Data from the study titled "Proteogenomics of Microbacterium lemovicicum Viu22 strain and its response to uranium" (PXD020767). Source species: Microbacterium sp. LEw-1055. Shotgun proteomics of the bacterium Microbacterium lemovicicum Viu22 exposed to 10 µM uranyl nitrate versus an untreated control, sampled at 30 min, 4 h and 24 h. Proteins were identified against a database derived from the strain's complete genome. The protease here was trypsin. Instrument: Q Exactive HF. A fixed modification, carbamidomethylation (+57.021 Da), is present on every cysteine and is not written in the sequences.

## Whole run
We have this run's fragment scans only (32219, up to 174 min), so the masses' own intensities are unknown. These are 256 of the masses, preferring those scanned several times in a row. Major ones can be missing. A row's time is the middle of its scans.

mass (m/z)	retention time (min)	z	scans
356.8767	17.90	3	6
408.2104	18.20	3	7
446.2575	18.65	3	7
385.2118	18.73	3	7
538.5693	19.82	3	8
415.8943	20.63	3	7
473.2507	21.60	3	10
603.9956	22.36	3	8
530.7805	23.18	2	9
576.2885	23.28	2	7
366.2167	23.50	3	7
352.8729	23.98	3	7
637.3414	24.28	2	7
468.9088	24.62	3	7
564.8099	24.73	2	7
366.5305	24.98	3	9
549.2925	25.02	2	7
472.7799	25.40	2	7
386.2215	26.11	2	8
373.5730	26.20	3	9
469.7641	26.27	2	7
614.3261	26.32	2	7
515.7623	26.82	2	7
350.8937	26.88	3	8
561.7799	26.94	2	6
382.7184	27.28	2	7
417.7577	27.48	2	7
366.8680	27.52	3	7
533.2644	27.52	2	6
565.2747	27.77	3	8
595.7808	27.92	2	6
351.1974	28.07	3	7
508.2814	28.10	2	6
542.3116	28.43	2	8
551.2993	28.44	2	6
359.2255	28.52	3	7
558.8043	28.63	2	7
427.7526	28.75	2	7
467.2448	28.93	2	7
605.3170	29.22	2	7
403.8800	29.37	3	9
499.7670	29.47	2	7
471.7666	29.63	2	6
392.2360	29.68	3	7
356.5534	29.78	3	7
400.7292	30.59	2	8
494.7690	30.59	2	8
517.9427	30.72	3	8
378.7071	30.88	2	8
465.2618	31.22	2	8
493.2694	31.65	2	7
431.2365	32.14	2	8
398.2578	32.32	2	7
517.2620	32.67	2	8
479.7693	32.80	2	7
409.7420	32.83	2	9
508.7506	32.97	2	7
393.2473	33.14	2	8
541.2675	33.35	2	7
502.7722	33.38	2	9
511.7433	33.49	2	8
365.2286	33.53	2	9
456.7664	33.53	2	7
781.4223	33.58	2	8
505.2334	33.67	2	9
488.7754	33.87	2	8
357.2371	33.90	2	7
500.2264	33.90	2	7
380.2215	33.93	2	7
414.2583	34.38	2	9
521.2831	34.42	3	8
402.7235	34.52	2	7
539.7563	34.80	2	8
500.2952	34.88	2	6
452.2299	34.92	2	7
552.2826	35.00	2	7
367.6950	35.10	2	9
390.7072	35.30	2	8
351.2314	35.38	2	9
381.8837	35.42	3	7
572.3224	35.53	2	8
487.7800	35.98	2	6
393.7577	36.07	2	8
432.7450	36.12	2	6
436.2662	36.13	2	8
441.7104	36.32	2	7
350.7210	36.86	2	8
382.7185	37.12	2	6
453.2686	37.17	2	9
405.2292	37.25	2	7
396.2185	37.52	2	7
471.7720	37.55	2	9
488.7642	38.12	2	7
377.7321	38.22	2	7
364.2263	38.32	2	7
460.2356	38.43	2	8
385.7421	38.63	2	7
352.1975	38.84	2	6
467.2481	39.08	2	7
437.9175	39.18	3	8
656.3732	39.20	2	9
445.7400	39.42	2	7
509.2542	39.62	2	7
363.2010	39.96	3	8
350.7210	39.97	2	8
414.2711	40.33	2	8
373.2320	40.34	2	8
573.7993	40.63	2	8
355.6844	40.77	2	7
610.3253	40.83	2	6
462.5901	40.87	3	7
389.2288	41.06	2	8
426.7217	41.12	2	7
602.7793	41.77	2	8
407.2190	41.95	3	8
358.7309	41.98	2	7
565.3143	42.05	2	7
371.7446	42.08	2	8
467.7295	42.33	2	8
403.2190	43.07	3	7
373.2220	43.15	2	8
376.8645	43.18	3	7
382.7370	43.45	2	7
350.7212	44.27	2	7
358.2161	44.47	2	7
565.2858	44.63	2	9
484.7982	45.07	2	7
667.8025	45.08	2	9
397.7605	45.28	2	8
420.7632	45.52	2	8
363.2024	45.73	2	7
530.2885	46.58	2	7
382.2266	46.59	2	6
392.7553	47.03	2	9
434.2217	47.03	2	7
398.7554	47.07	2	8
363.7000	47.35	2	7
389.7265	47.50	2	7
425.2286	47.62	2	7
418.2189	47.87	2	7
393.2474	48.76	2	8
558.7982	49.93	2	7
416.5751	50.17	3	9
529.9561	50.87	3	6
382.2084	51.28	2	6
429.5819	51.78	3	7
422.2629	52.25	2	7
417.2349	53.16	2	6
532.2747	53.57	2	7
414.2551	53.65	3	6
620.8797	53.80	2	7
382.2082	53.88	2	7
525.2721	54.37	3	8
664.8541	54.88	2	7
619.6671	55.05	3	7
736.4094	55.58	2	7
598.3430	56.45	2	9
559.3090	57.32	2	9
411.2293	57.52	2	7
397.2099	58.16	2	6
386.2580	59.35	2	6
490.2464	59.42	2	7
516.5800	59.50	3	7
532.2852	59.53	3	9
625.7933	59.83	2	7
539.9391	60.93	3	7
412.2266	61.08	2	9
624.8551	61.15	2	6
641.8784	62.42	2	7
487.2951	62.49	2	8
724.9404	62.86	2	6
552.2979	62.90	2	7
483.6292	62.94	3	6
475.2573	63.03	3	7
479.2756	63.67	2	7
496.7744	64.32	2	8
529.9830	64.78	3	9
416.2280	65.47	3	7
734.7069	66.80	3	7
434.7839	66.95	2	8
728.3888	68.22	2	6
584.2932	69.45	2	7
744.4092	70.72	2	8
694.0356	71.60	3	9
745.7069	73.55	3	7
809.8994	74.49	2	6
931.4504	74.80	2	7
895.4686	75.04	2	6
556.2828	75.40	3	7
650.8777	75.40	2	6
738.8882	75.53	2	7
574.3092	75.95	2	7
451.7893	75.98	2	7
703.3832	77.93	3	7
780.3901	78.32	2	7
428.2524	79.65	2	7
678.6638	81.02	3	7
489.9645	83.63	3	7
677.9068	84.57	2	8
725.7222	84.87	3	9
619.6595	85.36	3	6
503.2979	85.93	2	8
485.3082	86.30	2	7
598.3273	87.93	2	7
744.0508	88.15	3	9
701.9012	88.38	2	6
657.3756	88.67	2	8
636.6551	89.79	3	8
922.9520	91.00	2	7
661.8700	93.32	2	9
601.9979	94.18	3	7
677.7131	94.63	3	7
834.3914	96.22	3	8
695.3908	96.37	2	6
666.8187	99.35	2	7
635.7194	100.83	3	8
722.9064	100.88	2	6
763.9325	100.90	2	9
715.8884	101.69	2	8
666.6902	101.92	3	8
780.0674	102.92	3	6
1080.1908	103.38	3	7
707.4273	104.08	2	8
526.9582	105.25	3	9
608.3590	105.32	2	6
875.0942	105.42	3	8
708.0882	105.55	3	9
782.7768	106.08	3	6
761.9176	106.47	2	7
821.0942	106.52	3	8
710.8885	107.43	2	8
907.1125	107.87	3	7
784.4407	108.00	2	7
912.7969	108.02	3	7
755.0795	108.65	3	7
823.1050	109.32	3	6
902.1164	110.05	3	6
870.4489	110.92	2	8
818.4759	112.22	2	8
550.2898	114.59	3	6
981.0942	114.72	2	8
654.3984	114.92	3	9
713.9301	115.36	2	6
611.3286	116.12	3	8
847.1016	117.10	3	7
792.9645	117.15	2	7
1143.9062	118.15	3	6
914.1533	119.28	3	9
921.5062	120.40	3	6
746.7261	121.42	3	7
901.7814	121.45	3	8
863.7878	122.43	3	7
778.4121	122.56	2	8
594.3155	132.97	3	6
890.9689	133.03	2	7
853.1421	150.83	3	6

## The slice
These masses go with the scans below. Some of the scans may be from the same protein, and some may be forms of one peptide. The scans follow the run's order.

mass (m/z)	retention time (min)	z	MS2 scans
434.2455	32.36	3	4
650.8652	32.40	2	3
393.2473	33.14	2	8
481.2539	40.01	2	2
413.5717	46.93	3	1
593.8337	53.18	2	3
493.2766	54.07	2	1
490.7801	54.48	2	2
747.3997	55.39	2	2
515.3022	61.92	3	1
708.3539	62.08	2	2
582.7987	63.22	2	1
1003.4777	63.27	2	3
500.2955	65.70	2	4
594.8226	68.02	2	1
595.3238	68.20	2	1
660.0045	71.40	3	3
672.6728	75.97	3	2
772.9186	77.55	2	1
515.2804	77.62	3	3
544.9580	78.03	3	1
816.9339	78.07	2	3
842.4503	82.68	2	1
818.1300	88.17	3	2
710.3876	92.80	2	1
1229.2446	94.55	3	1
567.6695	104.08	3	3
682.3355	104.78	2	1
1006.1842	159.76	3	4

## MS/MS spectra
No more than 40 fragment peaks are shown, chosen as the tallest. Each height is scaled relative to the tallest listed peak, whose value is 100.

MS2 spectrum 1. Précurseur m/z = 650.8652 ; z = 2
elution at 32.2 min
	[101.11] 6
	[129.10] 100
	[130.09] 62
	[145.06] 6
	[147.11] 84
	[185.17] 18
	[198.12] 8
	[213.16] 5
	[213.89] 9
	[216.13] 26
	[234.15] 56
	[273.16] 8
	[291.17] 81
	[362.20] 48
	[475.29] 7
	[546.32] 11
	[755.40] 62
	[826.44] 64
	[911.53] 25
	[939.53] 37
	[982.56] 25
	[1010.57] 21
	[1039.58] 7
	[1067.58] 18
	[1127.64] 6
Fragment ions: {"Imm-K": 101.11, "y1-H2O": 129.10, "y1-NH3": 130.09, "internal GS": 145.06, "y1": 147.11, "a2": 185.17, "b2": 213.16, "y2-H2O": 216.13, "y2": 234.15, "y3-H2O": 273.16, "y3": 291.17, "y4": 362.20, "y5": 475.29, "y6": 546.32, "b7": 755.40, "b8": 826.44, "a9": 911.53, "b9": 939.53, "a10": 982.56, "b10": 1010.57, "a11": 1039.58, "b11": 1067.58}
Likeliest peptide: LVRAEADALAGSK
Reliability: 99%

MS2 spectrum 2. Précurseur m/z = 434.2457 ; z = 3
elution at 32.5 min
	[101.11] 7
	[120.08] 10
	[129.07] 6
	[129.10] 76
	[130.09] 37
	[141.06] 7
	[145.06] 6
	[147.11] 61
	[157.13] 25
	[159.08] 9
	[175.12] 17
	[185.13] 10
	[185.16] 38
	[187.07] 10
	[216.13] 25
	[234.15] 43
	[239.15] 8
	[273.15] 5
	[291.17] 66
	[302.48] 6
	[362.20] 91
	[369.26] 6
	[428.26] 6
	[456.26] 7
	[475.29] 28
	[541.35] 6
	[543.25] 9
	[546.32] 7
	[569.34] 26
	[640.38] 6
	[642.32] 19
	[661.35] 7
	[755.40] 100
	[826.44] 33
The same neutral mass as scan 1, at another charge and at about the same time. Recurring here: that scan's b7, b8, y1, y2, y3, y4, y5 and y6.
Fragment ions: {"Imm-K": 101.11, "internal AG": 129.07, "y1-H2O": 129.10, "y1-NH3": 130.09, "internal GS": 145.06, "y1": 147.11, "internal AL-CO": 157.13, "internal AD-CO": 159.08, "internal AL": 185.13, "a2": 185.16, "internal AD": 187.07, "y2-H2O": 216.13, "y2": 234.15, "y3-H2O": 273.15, "y3": 291.17, "y4": 362.20, "b3": 369.26, "internal VRAE": 456.26, "y5": 475.29, "a5": 541.35, "y6": 546.32, "b5": 569.34, "b6": 640.38, "y7": 661.35, "b7": 755.40, "b8": 826.44}
Likeliest peptide: LVRAEADALAGSK
Reliability: 99%

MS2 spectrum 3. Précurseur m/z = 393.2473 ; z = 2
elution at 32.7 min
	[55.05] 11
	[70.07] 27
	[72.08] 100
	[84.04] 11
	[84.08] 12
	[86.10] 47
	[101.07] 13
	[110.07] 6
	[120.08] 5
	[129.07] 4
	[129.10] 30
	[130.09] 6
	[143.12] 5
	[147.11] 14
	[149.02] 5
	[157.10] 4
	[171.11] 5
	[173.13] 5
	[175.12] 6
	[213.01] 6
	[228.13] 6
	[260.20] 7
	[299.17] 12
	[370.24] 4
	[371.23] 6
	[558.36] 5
Fragment ions: {"Imm-V": 72.08, "Imm-Q-NH3": 84.04, "Imm-K-NH3": 84.08, "Imm-L/I": 86.10, "a2": 101.07, "b2": 129.07, "y1-H2O": 129.10, "y1-NH3": 130.09, "internal VA-CO": 143.12, "y1": 147.11, "internal GV": 157.10, "internal VA": 171.11, "b3": 228.13, "y2": 260.20, "b4": 299.17, "y3-H2O": 370.24, "y3-NH3": 371.23, "y5": 558.36}
Likeliest peptide: AGVAVQLK
Reliability: 99%

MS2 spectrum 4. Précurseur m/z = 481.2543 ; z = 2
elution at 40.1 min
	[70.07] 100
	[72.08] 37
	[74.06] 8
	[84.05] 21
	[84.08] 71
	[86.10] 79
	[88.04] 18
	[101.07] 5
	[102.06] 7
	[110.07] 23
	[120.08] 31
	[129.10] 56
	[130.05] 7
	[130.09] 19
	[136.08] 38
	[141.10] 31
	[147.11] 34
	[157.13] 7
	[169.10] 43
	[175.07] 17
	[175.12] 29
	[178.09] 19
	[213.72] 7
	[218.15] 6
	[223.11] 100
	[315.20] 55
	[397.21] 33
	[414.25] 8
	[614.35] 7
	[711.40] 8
Fragment ions: {"Imm-P": 70.07, "Imm-K-NH3": 84.08, "Imm-L/I": 86.10, "Imm-D": 88.04, "y1-H2O": 129.10, "y1-NH3": 130.09, "Imm-Y": 136.08, "internal PA-CO": 141.10, "y1": 147.11, "internal PA": 169.10, "y2": 218.15, "a2": 223.11, "y3": 315.20, "y6": 614.35, "y7": 711.40}
Likeliest peptide: SYPALDPAK
Reliability: 99%

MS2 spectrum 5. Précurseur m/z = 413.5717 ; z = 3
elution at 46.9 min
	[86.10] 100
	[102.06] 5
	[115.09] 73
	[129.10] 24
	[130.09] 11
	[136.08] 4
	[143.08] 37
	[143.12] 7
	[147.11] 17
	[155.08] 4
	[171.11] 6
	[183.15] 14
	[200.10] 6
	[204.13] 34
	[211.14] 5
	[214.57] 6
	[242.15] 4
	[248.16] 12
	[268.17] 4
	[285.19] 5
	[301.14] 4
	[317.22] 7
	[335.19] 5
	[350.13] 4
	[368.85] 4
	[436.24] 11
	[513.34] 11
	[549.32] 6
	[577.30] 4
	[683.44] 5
Fragment ions: {"Imm-L/I": 86.10, "Imm-E": 102.06, "y1-H2O": 129.10, "y1-NH3": 130.09, "Imm-Y": 136.08, "y1": 147.11, "y2": 248.16, "y3": 335.19, "y4": 436.24, "y5": 549.32, "b5": 577.30}
Likeliest peptide: KYGVEILTSTK
Reliability: 99%
Likely interfering peptide: AAGLVPLGK (2+), giving b2 143.08, b3 200.10, y2 204.13, y3 317.22, y5 513.34, y7 683.44

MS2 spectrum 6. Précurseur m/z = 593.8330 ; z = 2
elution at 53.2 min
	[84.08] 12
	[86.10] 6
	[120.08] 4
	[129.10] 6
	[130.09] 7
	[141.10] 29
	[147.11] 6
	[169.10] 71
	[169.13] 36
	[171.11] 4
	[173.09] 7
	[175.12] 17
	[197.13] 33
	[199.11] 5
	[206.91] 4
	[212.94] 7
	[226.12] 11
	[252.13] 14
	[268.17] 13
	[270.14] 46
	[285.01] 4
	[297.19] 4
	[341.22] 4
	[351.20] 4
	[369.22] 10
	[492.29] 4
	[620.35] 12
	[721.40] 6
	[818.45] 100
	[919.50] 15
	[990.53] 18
Fragment ions: {"Imm-F": 120.08, "internal PA-CO": 141.10, "internal PA": 169.10, "a2": 169.13, "internal AV": 171.11, "internal AT": 173.09, "y1": 175.12, "b2": 197.13, "internal TP": 199.11, "internal PAT-H2O": 252.13, "b3": 268.17, "internal PAT": 270.14, "a4": 341.22, "b4-H2O": 351.20, "b4": 369.22, "y4": 492.29, "y6": 620.35, "y7": 721.40, "y8": 818.45, "y9": 919.50, "y10": 990.53}
Likeliest peptide: VPATPTGAVFAR
Reliability: 99%

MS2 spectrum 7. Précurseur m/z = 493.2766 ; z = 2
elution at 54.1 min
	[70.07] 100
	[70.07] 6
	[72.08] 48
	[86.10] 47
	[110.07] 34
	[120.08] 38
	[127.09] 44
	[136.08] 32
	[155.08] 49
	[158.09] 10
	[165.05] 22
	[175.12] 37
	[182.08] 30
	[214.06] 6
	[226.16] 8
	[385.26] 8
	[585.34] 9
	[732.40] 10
Fragment ions: {"Imm-P": 70.07, "Imm-V": 72.08, "Imm-L/I": 86.10, "Imm-F": 120.08, "a2": 127.09, "b2": 155.08, "y1-NH3": 158.09, "y1": 175.12, "a3": 226.16, "y3": 385.26, "y5": 585.34, "y6": 732.40}
Likeliest peptide: GPVFAEPIR
Reliability: 99%

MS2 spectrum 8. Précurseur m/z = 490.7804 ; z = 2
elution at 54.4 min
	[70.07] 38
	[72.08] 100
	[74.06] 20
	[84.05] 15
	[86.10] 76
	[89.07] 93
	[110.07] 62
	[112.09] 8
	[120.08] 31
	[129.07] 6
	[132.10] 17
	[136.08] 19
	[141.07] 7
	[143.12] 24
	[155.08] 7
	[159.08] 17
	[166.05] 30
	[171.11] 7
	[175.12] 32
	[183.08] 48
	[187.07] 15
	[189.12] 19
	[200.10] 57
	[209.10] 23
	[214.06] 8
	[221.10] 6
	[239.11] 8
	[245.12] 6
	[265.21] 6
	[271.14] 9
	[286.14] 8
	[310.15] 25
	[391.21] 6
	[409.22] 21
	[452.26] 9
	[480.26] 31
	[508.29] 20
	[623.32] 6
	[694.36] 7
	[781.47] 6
Fragment ions: {"Imm-V": 72.08, "Imm-T": 74.06, "Imm-Q-NH3": 84.05, "Imm-L/I": 86.10, "Imm-H": 110.07, "y1": 132.10, "y2-H2O": 171.11, "b2-NH3": 183.08, "y2": 189.12, "b2": 200.10, "internal HA": 209.10, "internal TH-H2O": 221.10, "internal TH": 239.11, "b3": 271.14, "internal THA": 310.15, "internal AVTH": 409.22, "y8": 781.47}
Likeliest peptide: AQAVTHALGL
Reliability: 90%
Likely interfering peptide: ADVADFVSR (2+), giving y1 175.12, b2 187.07, b3 286.14, y4 508.29, y5 623.32, y6 694.36

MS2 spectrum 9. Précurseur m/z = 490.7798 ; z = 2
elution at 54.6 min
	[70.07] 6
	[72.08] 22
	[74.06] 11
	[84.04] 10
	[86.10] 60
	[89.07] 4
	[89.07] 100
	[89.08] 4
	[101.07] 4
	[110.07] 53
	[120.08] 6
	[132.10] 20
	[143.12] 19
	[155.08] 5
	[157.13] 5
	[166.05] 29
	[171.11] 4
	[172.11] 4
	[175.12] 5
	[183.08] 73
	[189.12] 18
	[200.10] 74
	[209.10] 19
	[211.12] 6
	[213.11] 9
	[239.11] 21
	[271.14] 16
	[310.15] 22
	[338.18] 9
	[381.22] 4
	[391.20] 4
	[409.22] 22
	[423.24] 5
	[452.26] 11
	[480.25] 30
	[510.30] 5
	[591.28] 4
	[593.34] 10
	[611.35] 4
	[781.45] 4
The same precursor as scan 8 and at about the same time. The peaks in common include that scan's b2, b3, y1, y2 and y8.
Fragment ions: {"Imm-V": 72.08, "Imm-T": 74.06, "Imm-Q-NH3": 84.04, "Imm-L/I": 86.10, "Imm-Q": 101.07, "Imm-H": 110.07, "y1": 132.10, "y2-H2O": 171.11, "a2": 172.11, "b2-NH3": 183.08, "y2": 189.12, "b2": 200.10, "internal HA": 209.10, "internal TH-CO": 211.12, "internal TH": 239.11, "b3": 271.14, "internal THA": 310.15, "internal VTH": 338.18, "internal AVTH": 409.22, "internal THAL": 423.24, "y5": 510.30, "b6-NH3": 591.28, "y6-H2O": 593.34, "y6": 611.35, "y8": 781.45}
Likeliest peptide: AQAVTHALGL
Reliability: 99%

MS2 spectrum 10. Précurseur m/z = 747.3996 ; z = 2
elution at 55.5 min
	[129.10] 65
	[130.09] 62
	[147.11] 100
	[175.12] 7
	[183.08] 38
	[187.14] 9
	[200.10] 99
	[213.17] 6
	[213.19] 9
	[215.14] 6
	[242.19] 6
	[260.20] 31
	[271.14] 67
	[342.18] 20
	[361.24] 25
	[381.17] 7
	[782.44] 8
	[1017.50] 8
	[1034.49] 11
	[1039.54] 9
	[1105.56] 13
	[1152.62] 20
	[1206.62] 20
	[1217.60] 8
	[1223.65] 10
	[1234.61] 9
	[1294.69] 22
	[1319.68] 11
Fragment ions: {"y1-H2O": 129.10, "y1-NH3": 130.09, "y1": 147.11, "b2-NH3": 183.08, "b2": 200.10, "y2-H2O": 242.19, "y2": 260.20, "b3": 271.14, "b4": 342.18, "y3": 361.24, "b11": 1034.49, "y10": 1039.54, "y11": 1152.62, "b13": 1234.61, "y13": 1294.69}
Likeliest peptide: AQAALQEAGATVTLK and a sodium ion in place of a proton (+21.982 Da), position not fixed by the fragments
Reliability: 90%

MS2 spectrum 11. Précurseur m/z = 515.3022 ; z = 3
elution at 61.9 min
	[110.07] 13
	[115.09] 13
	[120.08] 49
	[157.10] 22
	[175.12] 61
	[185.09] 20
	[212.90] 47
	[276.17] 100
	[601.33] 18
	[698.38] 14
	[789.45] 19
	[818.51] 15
Fragment ions: {"a2": 157.10, "y1": 175.12, "b2": 185.09, "y2": 276.17, "y5": 601.33, "y6": 698.38}
Likeliest peptide: SPVVRPPLPPIDTR
Reliability: 90%

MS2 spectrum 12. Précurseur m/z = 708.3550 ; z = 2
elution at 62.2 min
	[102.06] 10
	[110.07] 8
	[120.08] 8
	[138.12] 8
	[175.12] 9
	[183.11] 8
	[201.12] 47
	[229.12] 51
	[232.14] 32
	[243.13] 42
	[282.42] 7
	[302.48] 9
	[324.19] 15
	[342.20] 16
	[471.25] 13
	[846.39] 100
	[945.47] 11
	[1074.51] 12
Fragment ions: {"a1": 102.06, "y1": 175.12, "a2": 201.12, "b2": 229.12, "y2": 232.14, "internal IE": 243.13, "b3-H2O": 324.19, "b3": 342.20, "b4": 471.25, "y8": 846.39, "y9": 945.47, "y10": 1074.51}
Likeliest peptide: EVIEVPSVESDGR
Reliability: 99%

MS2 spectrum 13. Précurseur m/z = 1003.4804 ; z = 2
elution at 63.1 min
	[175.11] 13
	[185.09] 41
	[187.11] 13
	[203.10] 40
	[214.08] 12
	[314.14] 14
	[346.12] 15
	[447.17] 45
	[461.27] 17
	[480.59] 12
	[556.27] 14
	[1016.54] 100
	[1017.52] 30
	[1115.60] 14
Fragment ions: {"a2": 175.11, "b2-H2O": 185.09, "b2": 203.10, "b3-H2O": 314.14, "internal TED": 346.12, "b4": 447.17, "y5": 461.27, "internal PTEEV": 556.27, "y10": 1016.54, "y11": 1115.60}
Likeliest peptide: TTEDVDTEVPTEEVAAATK
Reliability: 90%

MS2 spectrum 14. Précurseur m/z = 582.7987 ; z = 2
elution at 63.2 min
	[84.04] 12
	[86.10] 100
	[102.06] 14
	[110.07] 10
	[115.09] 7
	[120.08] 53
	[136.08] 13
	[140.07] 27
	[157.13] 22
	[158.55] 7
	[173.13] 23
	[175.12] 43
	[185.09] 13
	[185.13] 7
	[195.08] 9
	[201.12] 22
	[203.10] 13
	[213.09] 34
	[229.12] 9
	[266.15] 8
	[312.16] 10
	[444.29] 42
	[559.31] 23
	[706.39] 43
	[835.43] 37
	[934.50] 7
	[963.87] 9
Fragment ions: {"Imm-E-H2O": 84.04, "a1": 102.06, "Imm-F": 120.08, "internal TV-CO": 173.13, "y1": 175.12, "internal TV": 201.12, "a2": 203.10, "b2-H2O": 213.09, "internal VE": 229.12, "b3-H2O": 312.16, "y4": 444.29, "y5": 559.31, "y6": 706.39, "y7": 835.43, "y8": 934.50}
Likeliest peptide: ETVEFDAVVR
Reliability: 99%

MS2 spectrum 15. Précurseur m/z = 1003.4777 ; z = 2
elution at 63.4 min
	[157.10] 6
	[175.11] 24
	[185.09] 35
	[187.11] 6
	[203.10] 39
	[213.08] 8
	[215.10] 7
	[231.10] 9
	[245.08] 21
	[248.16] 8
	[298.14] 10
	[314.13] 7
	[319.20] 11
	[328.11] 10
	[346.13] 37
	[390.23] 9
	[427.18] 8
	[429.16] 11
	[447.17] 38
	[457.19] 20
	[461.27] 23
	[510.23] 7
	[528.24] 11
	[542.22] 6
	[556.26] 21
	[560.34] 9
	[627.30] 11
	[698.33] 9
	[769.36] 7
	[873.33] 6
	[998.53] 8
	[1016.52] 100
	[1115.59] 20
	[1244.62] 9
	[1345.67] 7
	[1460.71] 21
The same precursor as scan 13 and at about the same time. Recurring here: that scan's b2, b4, y5, y10 and y11.
Fragment ions: {"a2": 175.11, "b2-H2O": 185.09, "internal DV-CO": 187.11, "b2": 203.10, "internal DV": 215.10, "internal TE": 231.10, "internal ED": 245.08, "y2": 248.16, "b3-H2O": 314.13, "y3": 319.20, "internal TED-H2O": 328.11, "internal TED": 346.13, "y4": 390.23, "b4-H2O": 429.16, "b4": 447.17, "internal PTEE": 457.19, "y5": 461.27, "b5-H2O": 528.24, "internal PTEEV": 556.26, "y6": 560.34, "internal PTEEVA": 627.30, "y10": 1016.52, "y11": 1115.59, "y12": 1244.62, "y13": 1345.67, "y14": 1460.71}
Likeliest peptide: TTEDVDTEVPTEEVAAATK
Reliability: 99%

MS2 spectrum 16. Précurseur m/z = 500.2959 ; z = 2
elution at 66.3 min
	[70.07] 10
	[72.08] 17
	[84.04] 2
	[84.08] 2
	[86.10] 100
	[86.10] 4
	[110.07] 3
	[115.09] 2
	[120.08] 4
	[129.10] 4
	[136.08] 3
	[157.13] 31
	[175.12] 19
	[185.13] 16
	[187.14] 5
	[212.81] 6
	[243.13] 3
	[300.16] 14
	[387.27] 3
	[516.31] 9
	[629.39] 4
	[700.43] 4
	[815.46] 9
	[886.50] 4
Fragment ions: {"Imm-V": 72.08, "Imm-E-H2O": 84.04, "Imm-L/I": 86.10, "a2": 157.13, "y1": 175.12, "b2": 185.13, "internal IE": 243.13, "b3": 300.16, "y3": 387.27, "y4": 516.31, "y5": 629.39, "y6": 700.43, "y7": 815.46, "y8": 886.50}
Likeliest peptide: LADAIELVR
Reliability: 99%

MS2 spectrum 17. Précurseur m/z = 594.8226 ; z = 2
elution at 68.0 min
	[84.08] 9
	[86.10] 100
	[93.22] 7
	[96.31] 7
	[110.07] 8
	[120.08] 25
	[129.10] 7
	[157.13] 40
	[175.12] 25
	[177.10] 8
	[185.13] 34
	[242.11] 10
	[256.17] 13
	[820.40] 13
Fragment ions: {"Imm-L/I": 86.10, "a2": 157.13, "y1": 175.12, "b2": 185.13, "b3": 256.17, "y7": 820.40}
Likeliest peptide: ALALSTWSPSR
Reliability: 85%

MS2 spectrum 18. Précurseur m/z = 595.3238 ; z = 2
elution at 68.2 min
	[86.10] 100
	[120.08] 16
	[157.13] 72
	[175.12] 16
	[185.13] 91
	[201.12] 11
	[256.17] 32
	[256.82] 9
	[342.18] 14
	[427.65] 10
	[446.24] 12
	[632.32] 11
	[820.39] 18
Fragment ions: {"Imm-L/I": 86.10, "a2": 157.13, "y1": 175.12, "b2": 185.13, "internal LS": 201.12, "b3": 256.17, "y3-NH3": 342.18, "y4": 446.24, "y5": 632.32, "y7": 820.39}
Likeliest peptide: ALALSTWSPSR selected as M+1
Reliability: 99%

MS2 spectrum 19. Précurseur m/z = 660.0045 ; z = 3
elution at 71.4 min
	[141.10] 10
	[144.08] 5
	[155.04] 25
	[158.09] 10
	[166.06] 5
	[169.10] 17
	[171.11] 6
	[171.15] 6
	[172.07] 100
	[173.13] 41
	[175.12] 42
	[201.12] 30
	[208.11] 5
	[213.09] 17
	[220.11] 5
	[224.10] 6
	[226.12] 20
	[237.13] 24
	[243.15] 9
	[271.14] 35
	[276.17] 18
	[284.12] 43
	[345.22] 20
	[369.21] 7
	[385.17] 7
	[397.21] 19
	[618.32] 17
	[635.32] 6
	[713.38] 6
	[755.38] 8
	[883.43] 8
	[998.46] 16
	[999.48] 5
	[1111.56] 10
Fragment ions: {"internal PA-CO": 141.10, "a2": 144.08, "b2-NH3": 155.04, "y1-NH3": 158.09, "internal PA": 169.10, "internal AV": 171.11, "b2": 172.07, "internal VT-CO": 173.13, "y1": 175.12, "internal VT": 201.12, "a3": 243.15, "b3": 271.14, "internal PAD": 284.12, "y3": 345.22, "internal VTPA": 369.21, "internal TPAD": 385.17, "y6": 618.32, "y7": 755.38, "y8": 883.43, "y9": 998.46, "y10": 1111.56}
Likeliest peptide: GNVVTPADILDQHGTDAVR
Reliability: 99%

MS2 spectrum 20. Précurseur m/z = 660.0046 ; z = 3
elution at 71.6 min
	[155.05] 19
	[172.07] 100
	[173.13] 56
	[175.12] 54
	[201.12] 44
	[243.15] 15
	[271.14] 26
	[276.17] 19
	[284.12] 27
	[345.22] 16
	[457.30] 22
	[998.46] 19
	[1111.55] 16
Same precursor as scan 19 and at about the same time. Recurring here: scan 19's b2, b3, y1, y3, y9 and y10.
Fragment ions: {"b2-NH3": 155.05, "b2": 172.07, "internal VT-CO": 173.13, "y1": 175.12, "internal VT": 201.12, "a3": 243.15, "b3": 271.14, "internal PAD": 284.12, "y3": 345.22, "y9": 998.46, "y10": 1111.55}
Likeliest peptide: GNVVTPADILDQHGTDAVR
Reliability: 90%

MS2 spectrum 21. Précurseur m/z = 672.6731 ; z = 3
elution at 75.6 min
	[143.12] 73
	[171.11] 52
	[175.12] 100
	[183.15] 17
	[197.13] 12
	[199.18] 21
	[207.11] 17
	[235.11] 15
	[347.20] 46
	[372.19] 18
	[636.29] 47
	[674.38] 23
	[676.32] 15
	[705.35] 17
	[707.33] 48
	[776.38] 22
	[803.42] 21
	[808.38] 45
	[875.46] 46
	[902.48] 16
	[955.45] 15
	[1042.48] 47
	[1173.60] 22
Fragment ions: {"internal GI-CO": 143.12, "internal GI": 171.11, "y1": 175.12, "internal YA-CO": 207.11, "internal YA": 235.11, "y3": 347.20, "b3": 372.19, "y6": 636.29, "b6": 705.35, "y7": 707.33, "b7": 776.38, "y8": 808.38, "b8": 875.46, "y9": 955.45, "y10": 1042.48}
Likeliest peptide: KNEGIYAVVSFTASSDATR
Reliability: 99%

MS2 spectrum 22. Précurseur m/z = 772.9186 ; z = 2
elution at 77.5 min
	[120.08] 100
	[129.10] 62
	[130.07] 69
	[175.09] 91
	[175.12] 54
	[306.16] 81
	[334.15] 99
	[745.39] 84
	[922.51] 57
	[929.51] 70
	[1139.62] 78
Fragment ions: {"Imm-F": 120.08, "y1": 175.12, "a2": 306.16, "b2": 334.15, "y6": 745.39, "y8": 929.51}
Likeliest peptide: FWAPLALSPEEKR selected as M+1
Reliability: 90%

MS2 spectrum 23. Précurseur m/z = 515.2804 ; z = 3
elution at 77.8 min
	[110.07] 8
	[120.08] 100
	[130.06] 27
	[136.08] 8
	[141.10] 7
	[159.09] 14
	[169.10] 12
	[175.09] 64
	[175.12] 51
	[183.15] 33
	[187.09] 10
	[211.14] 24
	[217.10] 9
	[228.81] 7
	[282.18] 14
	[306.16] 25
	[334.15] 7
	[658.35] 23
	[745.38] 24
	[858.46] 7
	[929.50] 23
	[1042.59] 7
Fragment ions: {"Imm-F": 120.08, "internal AP-CO": 141.10, "Imm-W": 159.09, "internal AP": 169.10, "y1": 175.12, "internal PL-CO": 183.15, "internal PL": 211.14, "internal APL": 282.18, "a2": 306.16, "b2": 334.15, "y5": 658.35, "y6": 745.38, "y7": 858.46, "y8": 929.50, "y9": 1042.59}
Likeliest peptide: FWAPLALSPEEKR
Reliability: 99%

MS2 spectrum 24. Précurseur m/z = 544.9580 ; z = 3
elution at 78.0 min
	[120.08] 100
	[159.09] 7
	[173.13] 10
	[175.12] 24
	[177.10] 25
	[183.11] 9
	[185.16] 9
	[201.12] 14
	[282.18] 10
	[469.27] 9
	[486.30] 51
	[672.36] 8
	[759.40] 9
Fragment ions: {"Imm-F": 120.08, "a2": 173.13, "y1": 175.12, "b2-H2O": 183.11, "b2": 201.12, "b3-H2O": 282.18, "y4-NH3": 469.27, "y4": 486.30, "y6": 672.36, "y7": 759.40}
Likeliest peptide: VTVIAAGFDSGEPTLR
Reliability: 90%

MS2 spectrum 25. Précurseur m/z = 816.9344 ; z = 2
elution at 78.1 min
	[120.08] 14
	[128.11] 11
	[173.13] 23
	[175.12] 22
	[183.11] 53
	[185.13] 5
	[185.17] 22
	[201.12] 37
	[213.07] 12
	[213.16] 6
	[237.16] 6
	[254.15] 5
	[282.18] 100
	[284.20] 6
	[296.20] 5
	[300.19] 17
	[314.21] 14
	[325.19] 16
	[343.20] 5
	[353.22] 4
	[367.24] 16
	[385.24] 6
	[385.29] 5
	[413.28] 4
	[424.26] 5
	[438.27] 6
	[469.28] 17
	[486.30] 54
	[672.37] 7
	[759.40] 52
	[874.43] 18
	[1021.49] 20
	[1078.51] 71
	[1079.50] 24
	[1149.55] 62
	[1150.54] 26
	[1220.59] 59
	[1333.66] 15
Same neutral mass as scan 24, in a different charge state and at about the same time. The peaks in common include scan 24's b2, y1, y4, y6 and y7.
Fragment ions: {"Imm-F": 120.08, "a2": 173.13, "y1": 175.12, "b2-H2O": 183.11, "internal IA": 185.13, "internal VI-CO": 185.17, "b2": 201.12, "internal VI": 213.16, "b3-H2O": 282.18, "internal VIA": 284.20, "internal TVI-H2O": 296.20, "b3": 300.19, "internal TVI": 314.21, "b4": 413.28, "y4-NH3": 469.28, "y4": 486.30, "y6": 672.37, "y7": 759.40, "y8": 874.43, "y9": 1021.49, "y10": 1078.51, "y11": 1149.55, "y12": 1220.59}
Likeliest peptide: VTVIAAGFDSGEPTLR
Reliability: 99%

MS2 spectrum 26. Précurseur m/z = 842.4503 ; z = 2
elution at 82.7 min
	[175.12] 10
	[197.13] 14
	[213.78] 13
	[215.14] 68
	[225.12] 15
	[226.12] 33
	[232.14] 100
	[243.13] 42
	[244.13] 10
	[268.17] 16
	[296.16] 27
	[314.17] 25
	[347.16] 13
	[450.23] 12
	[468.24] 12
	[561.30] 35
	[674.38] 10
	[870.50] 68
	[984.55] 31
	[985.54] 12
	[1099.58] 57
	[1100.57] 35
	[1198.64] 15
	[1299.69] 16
Fragment ions: {"y1": 175.12, "internal PV": 197.13, "a2": 215.14, "b2-H2O": 225.12, "internal AAT-H2O": 226.12, "y2": 232.14, "b2": 243.13, "internal AAT": 244.13, "b3-H2O": 296.16, "b3": 314.17, "y3": 347.16, "b5-H2O": 468.24, "y5": 561.30, "y6": 674.38, "y8": 870.50, "y9": 984.55, "y10": 1099.58, "y11": 1198.64, "y12": 1299.69}
Likeliest peptide: ELAATVDNPVITLDGR
Reliability: 99%

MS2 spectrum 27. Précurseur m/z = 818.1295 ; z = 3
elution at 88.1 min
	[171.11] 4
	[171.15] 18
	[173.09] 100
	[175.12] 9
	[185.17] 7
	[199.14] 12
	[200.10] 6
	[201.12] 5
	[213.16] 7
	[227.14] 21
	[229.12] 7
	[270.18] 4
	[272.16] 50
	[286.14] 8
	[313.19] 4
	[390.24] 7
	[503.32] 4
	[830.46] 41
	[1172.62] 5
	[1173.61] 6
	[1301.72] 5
Fragment ions: {"internal AV": 171.11, "internal VV-CO": 171.15, "b2": 173.09, "internal IV-CO": 185.17, "internal VV": 199.14, "internal AQ": 200.10, "internal VE-CO": 201.12, "internal IV": 213.16, "internal VE": 229.12, "internal AVV": 270.18, "b3": 272.16, "internal VEG": 286.14, "internal LAQ": 313.19, "y3": 390.24, "y4": 503.32, "y7": 830.46, "y10": 1172.62}
Likeliest peptide: TAVVEGLAQAIVKNEVPETLKDK
Reliability: 90%

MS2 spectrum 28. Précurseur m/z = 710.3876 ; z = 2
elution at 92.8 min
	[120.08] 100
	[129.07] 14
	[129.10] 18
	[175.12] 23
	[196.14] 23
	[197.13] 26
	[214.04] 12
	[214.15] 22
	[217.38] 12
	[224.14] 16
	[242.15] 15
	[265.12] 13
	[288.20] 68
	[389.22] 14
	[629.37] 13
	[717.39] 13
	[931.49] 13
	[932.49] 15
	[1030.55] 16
Fragment ions: {"Imm-F": 120.08, "y1": 175.12, "a2": 214.15, "b2-H2O": 224.14, "b2": 242.15, "y2": 288.20, "b3": 389.22, "y7": 717.39, "y9": 931.49, "y9 13C": 932.49, "y10": 1030.55}
Likeliest peptide: QLFVVDVASGDLR selected as M+1
Reliability: 99%

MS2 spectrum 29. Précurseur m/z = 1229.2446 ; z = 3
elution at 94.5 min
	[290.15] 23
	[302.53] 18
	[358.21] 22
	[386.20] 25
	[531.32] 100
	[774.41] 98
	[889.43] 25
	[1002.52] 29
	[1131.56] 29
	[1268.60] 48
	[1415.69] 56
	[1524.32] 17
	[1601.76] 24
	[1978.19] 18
Fragment ions: {"y2": 290.15, "a5": 358.21, "b5": 386.20, "y4": 531.32, "y6": 774.41, "y7": 889.43, "y8": 1002.52, "y9": 1131.56, "y10": 1268.60, "y11": 1415.69, "y13": 1601.76}
Likeliest peptide: GLSGAQFDGNGNYTFGLQEQSVFHEIDQDKIDR
Reliability: 90%

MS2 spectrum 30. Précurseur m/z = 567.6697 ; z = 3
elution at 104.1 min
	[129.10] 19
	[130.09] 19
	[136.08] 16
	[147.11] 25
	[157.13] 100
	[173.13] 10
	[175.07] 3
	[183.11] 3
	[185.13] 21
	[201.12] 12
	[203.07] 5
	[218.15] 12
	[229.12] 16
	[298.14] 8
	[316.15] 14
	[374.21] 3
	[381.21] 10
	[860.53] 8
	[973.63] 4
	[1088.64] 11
Fragment ions: {"y1-H2O": 129.10, "y1-NH3": 130.09, "Imm-Y": 136.08, "y1": 147.11, "a2": 157.13, "internal DS-CO": 175.07, "b2": 185.13, "y2-NH3": 201.12, "internal DS": 203.07, "y2": 218.15, "internal ID": 229.12, "internal IDS-H2O": 298.14, "internal IDS": 316.15, "internal PIY": 374.21, "y3": 381.21, "y7": 860.53, "y8": 973.63, "y9": 1088.64}
Likeliest peptide: AIIDSLDLLRPIYAK
Reliability: 99%

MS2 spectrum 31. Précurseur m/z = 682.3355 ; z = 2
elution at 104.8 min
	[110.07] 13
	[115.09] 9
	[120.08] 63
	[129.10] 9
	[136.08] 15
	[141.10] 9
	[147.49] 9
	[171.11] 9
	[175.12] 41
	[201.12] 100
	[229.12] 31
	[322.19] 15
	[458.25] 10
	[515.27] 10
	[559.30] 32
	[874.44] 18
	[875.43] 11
Fragment ions: {"Imm-F": 120.08, "y1": 175.12, "a2": 201.12, "b2": 229.12, "y3": 458.25, "y4": 559.30, "y7": 874.44}
Likeliest peptide: DLNFSLDTPWR
Reliability: 99%

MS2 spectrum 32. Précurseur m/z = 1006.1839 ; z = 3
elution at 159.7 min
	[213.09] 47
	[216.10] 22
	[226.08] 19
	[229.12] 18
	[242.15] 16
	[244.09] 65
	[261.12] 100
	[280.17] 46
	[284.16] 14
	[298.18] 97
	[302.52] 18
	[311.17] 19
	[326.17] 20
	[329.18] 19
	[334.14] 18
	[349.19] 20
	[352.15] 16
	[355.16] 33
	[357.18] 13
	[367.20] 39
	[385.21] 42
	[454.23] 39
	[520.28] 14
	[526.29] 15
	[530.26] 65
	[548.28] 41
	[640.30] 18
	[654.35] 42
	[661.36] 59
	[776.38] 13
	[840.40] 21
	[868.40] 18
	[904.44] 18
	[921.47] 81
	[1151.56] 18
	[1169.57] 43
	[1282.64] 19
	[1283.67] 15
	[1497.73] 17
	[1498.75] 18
Fragment ions: {"internal PD": 213.09, "internal SAG": 216.10, "internal DL": 229.12, "internal LQ": 242.15, "y2-NH3": 244.09, "y2": 261.12, "b3-H2O": 280.17, "b3": 298.18, "internal PDL": 326.17, "internal ISAG": 329.18, "internal TSY": 352.15, "y3-NH3": 357.18, "internal PVTS": 385.21, "internal PDLQ": 454.23, "b5": 526.29, "b6": 654.35, "internal PVTSYL": 661.36, "b8": 840.40, "y8-NH3": 904.44, "y8": 921.47, "b11-H2O": 1151.56, "b11": 1169.57, "b12": 1282.64, "b15": 1497.73, "b15 13C": 1498.75}
Likeliest peptide: ISPDLQGELDTISAGIIDGSIPVTSYLNQ
Reliability: 90%

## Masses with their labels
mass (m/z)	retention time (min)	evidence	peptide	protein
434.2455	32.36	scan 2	LVRAEADALAGSK	-
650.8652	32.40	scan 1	LVRAEADALAGSK	-
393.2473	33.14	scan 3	AGVAVQLK	Succinyl-diaminopimelate desuccinylase (A0A4Y3QNA4)
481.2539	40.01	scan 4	SYPALDPAK	-
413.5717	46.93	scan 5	KYGVEILTSTK	-
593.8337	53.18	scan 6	VPATPTGAVFAR	-
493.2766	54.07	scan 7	GPVFAEPIR	-
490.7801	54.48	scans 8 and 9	AQAVTHALGL	-
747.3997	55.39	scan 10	AQAALQEAGATVTLK with a sodium ion in place of a proton (+21.982 Da); the site is not settled	-
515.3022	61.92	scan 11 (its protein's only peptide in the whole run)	SPVVRPPLPPIDTR	Metallopeptidase family protein (A0A4Y3QIT2) (rests on one peptide)
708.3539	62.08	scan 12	EVIEVPSVESDGR	-
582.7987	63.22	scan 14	ETVEFDAVVR	-
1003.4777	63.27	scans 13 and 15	TTEDVDTEVPTEEVAAATK	-
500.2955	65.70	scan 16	LADAIELVR	-
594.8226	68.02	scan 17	ALALSTWSPSR	-
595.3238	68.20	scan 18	ALALSTWSPSR selected as M+1	-
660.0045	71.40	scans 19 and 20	GNVVTPADILDQHGTDAVR	-
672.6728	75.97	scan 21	KNEGIYAVVSFTASSDATR	-
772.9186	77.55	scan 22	FWAPLALSPEEKR selected as M+1	-
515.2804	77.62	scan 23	FWAPLALSPEEKR	-
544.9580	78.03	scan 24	VTVIAAGFDSGEPTLR	-
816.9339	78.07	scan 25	VTVIAAGFDSGEPTLR	-
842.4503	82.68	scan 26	ELAATVDNPVITLDGR	-
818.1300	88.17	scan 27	TAVVEGLAQAIVKNEVPETLKDK	-
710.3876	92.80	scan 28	QLFVVDVASGDLR selected as M+1	-
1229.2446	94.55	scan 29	GLSGAQFDGNGNYTFGLQEQSVFHEIDQDKIDR	-
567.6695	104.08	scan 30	AIIDSLDLLRPIYAK	-
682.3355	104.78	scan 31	DLNFSLDTPWR	-
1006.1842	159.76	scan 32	ISPDLQGELDTISAGIIDGSIPVTSYLNQ	-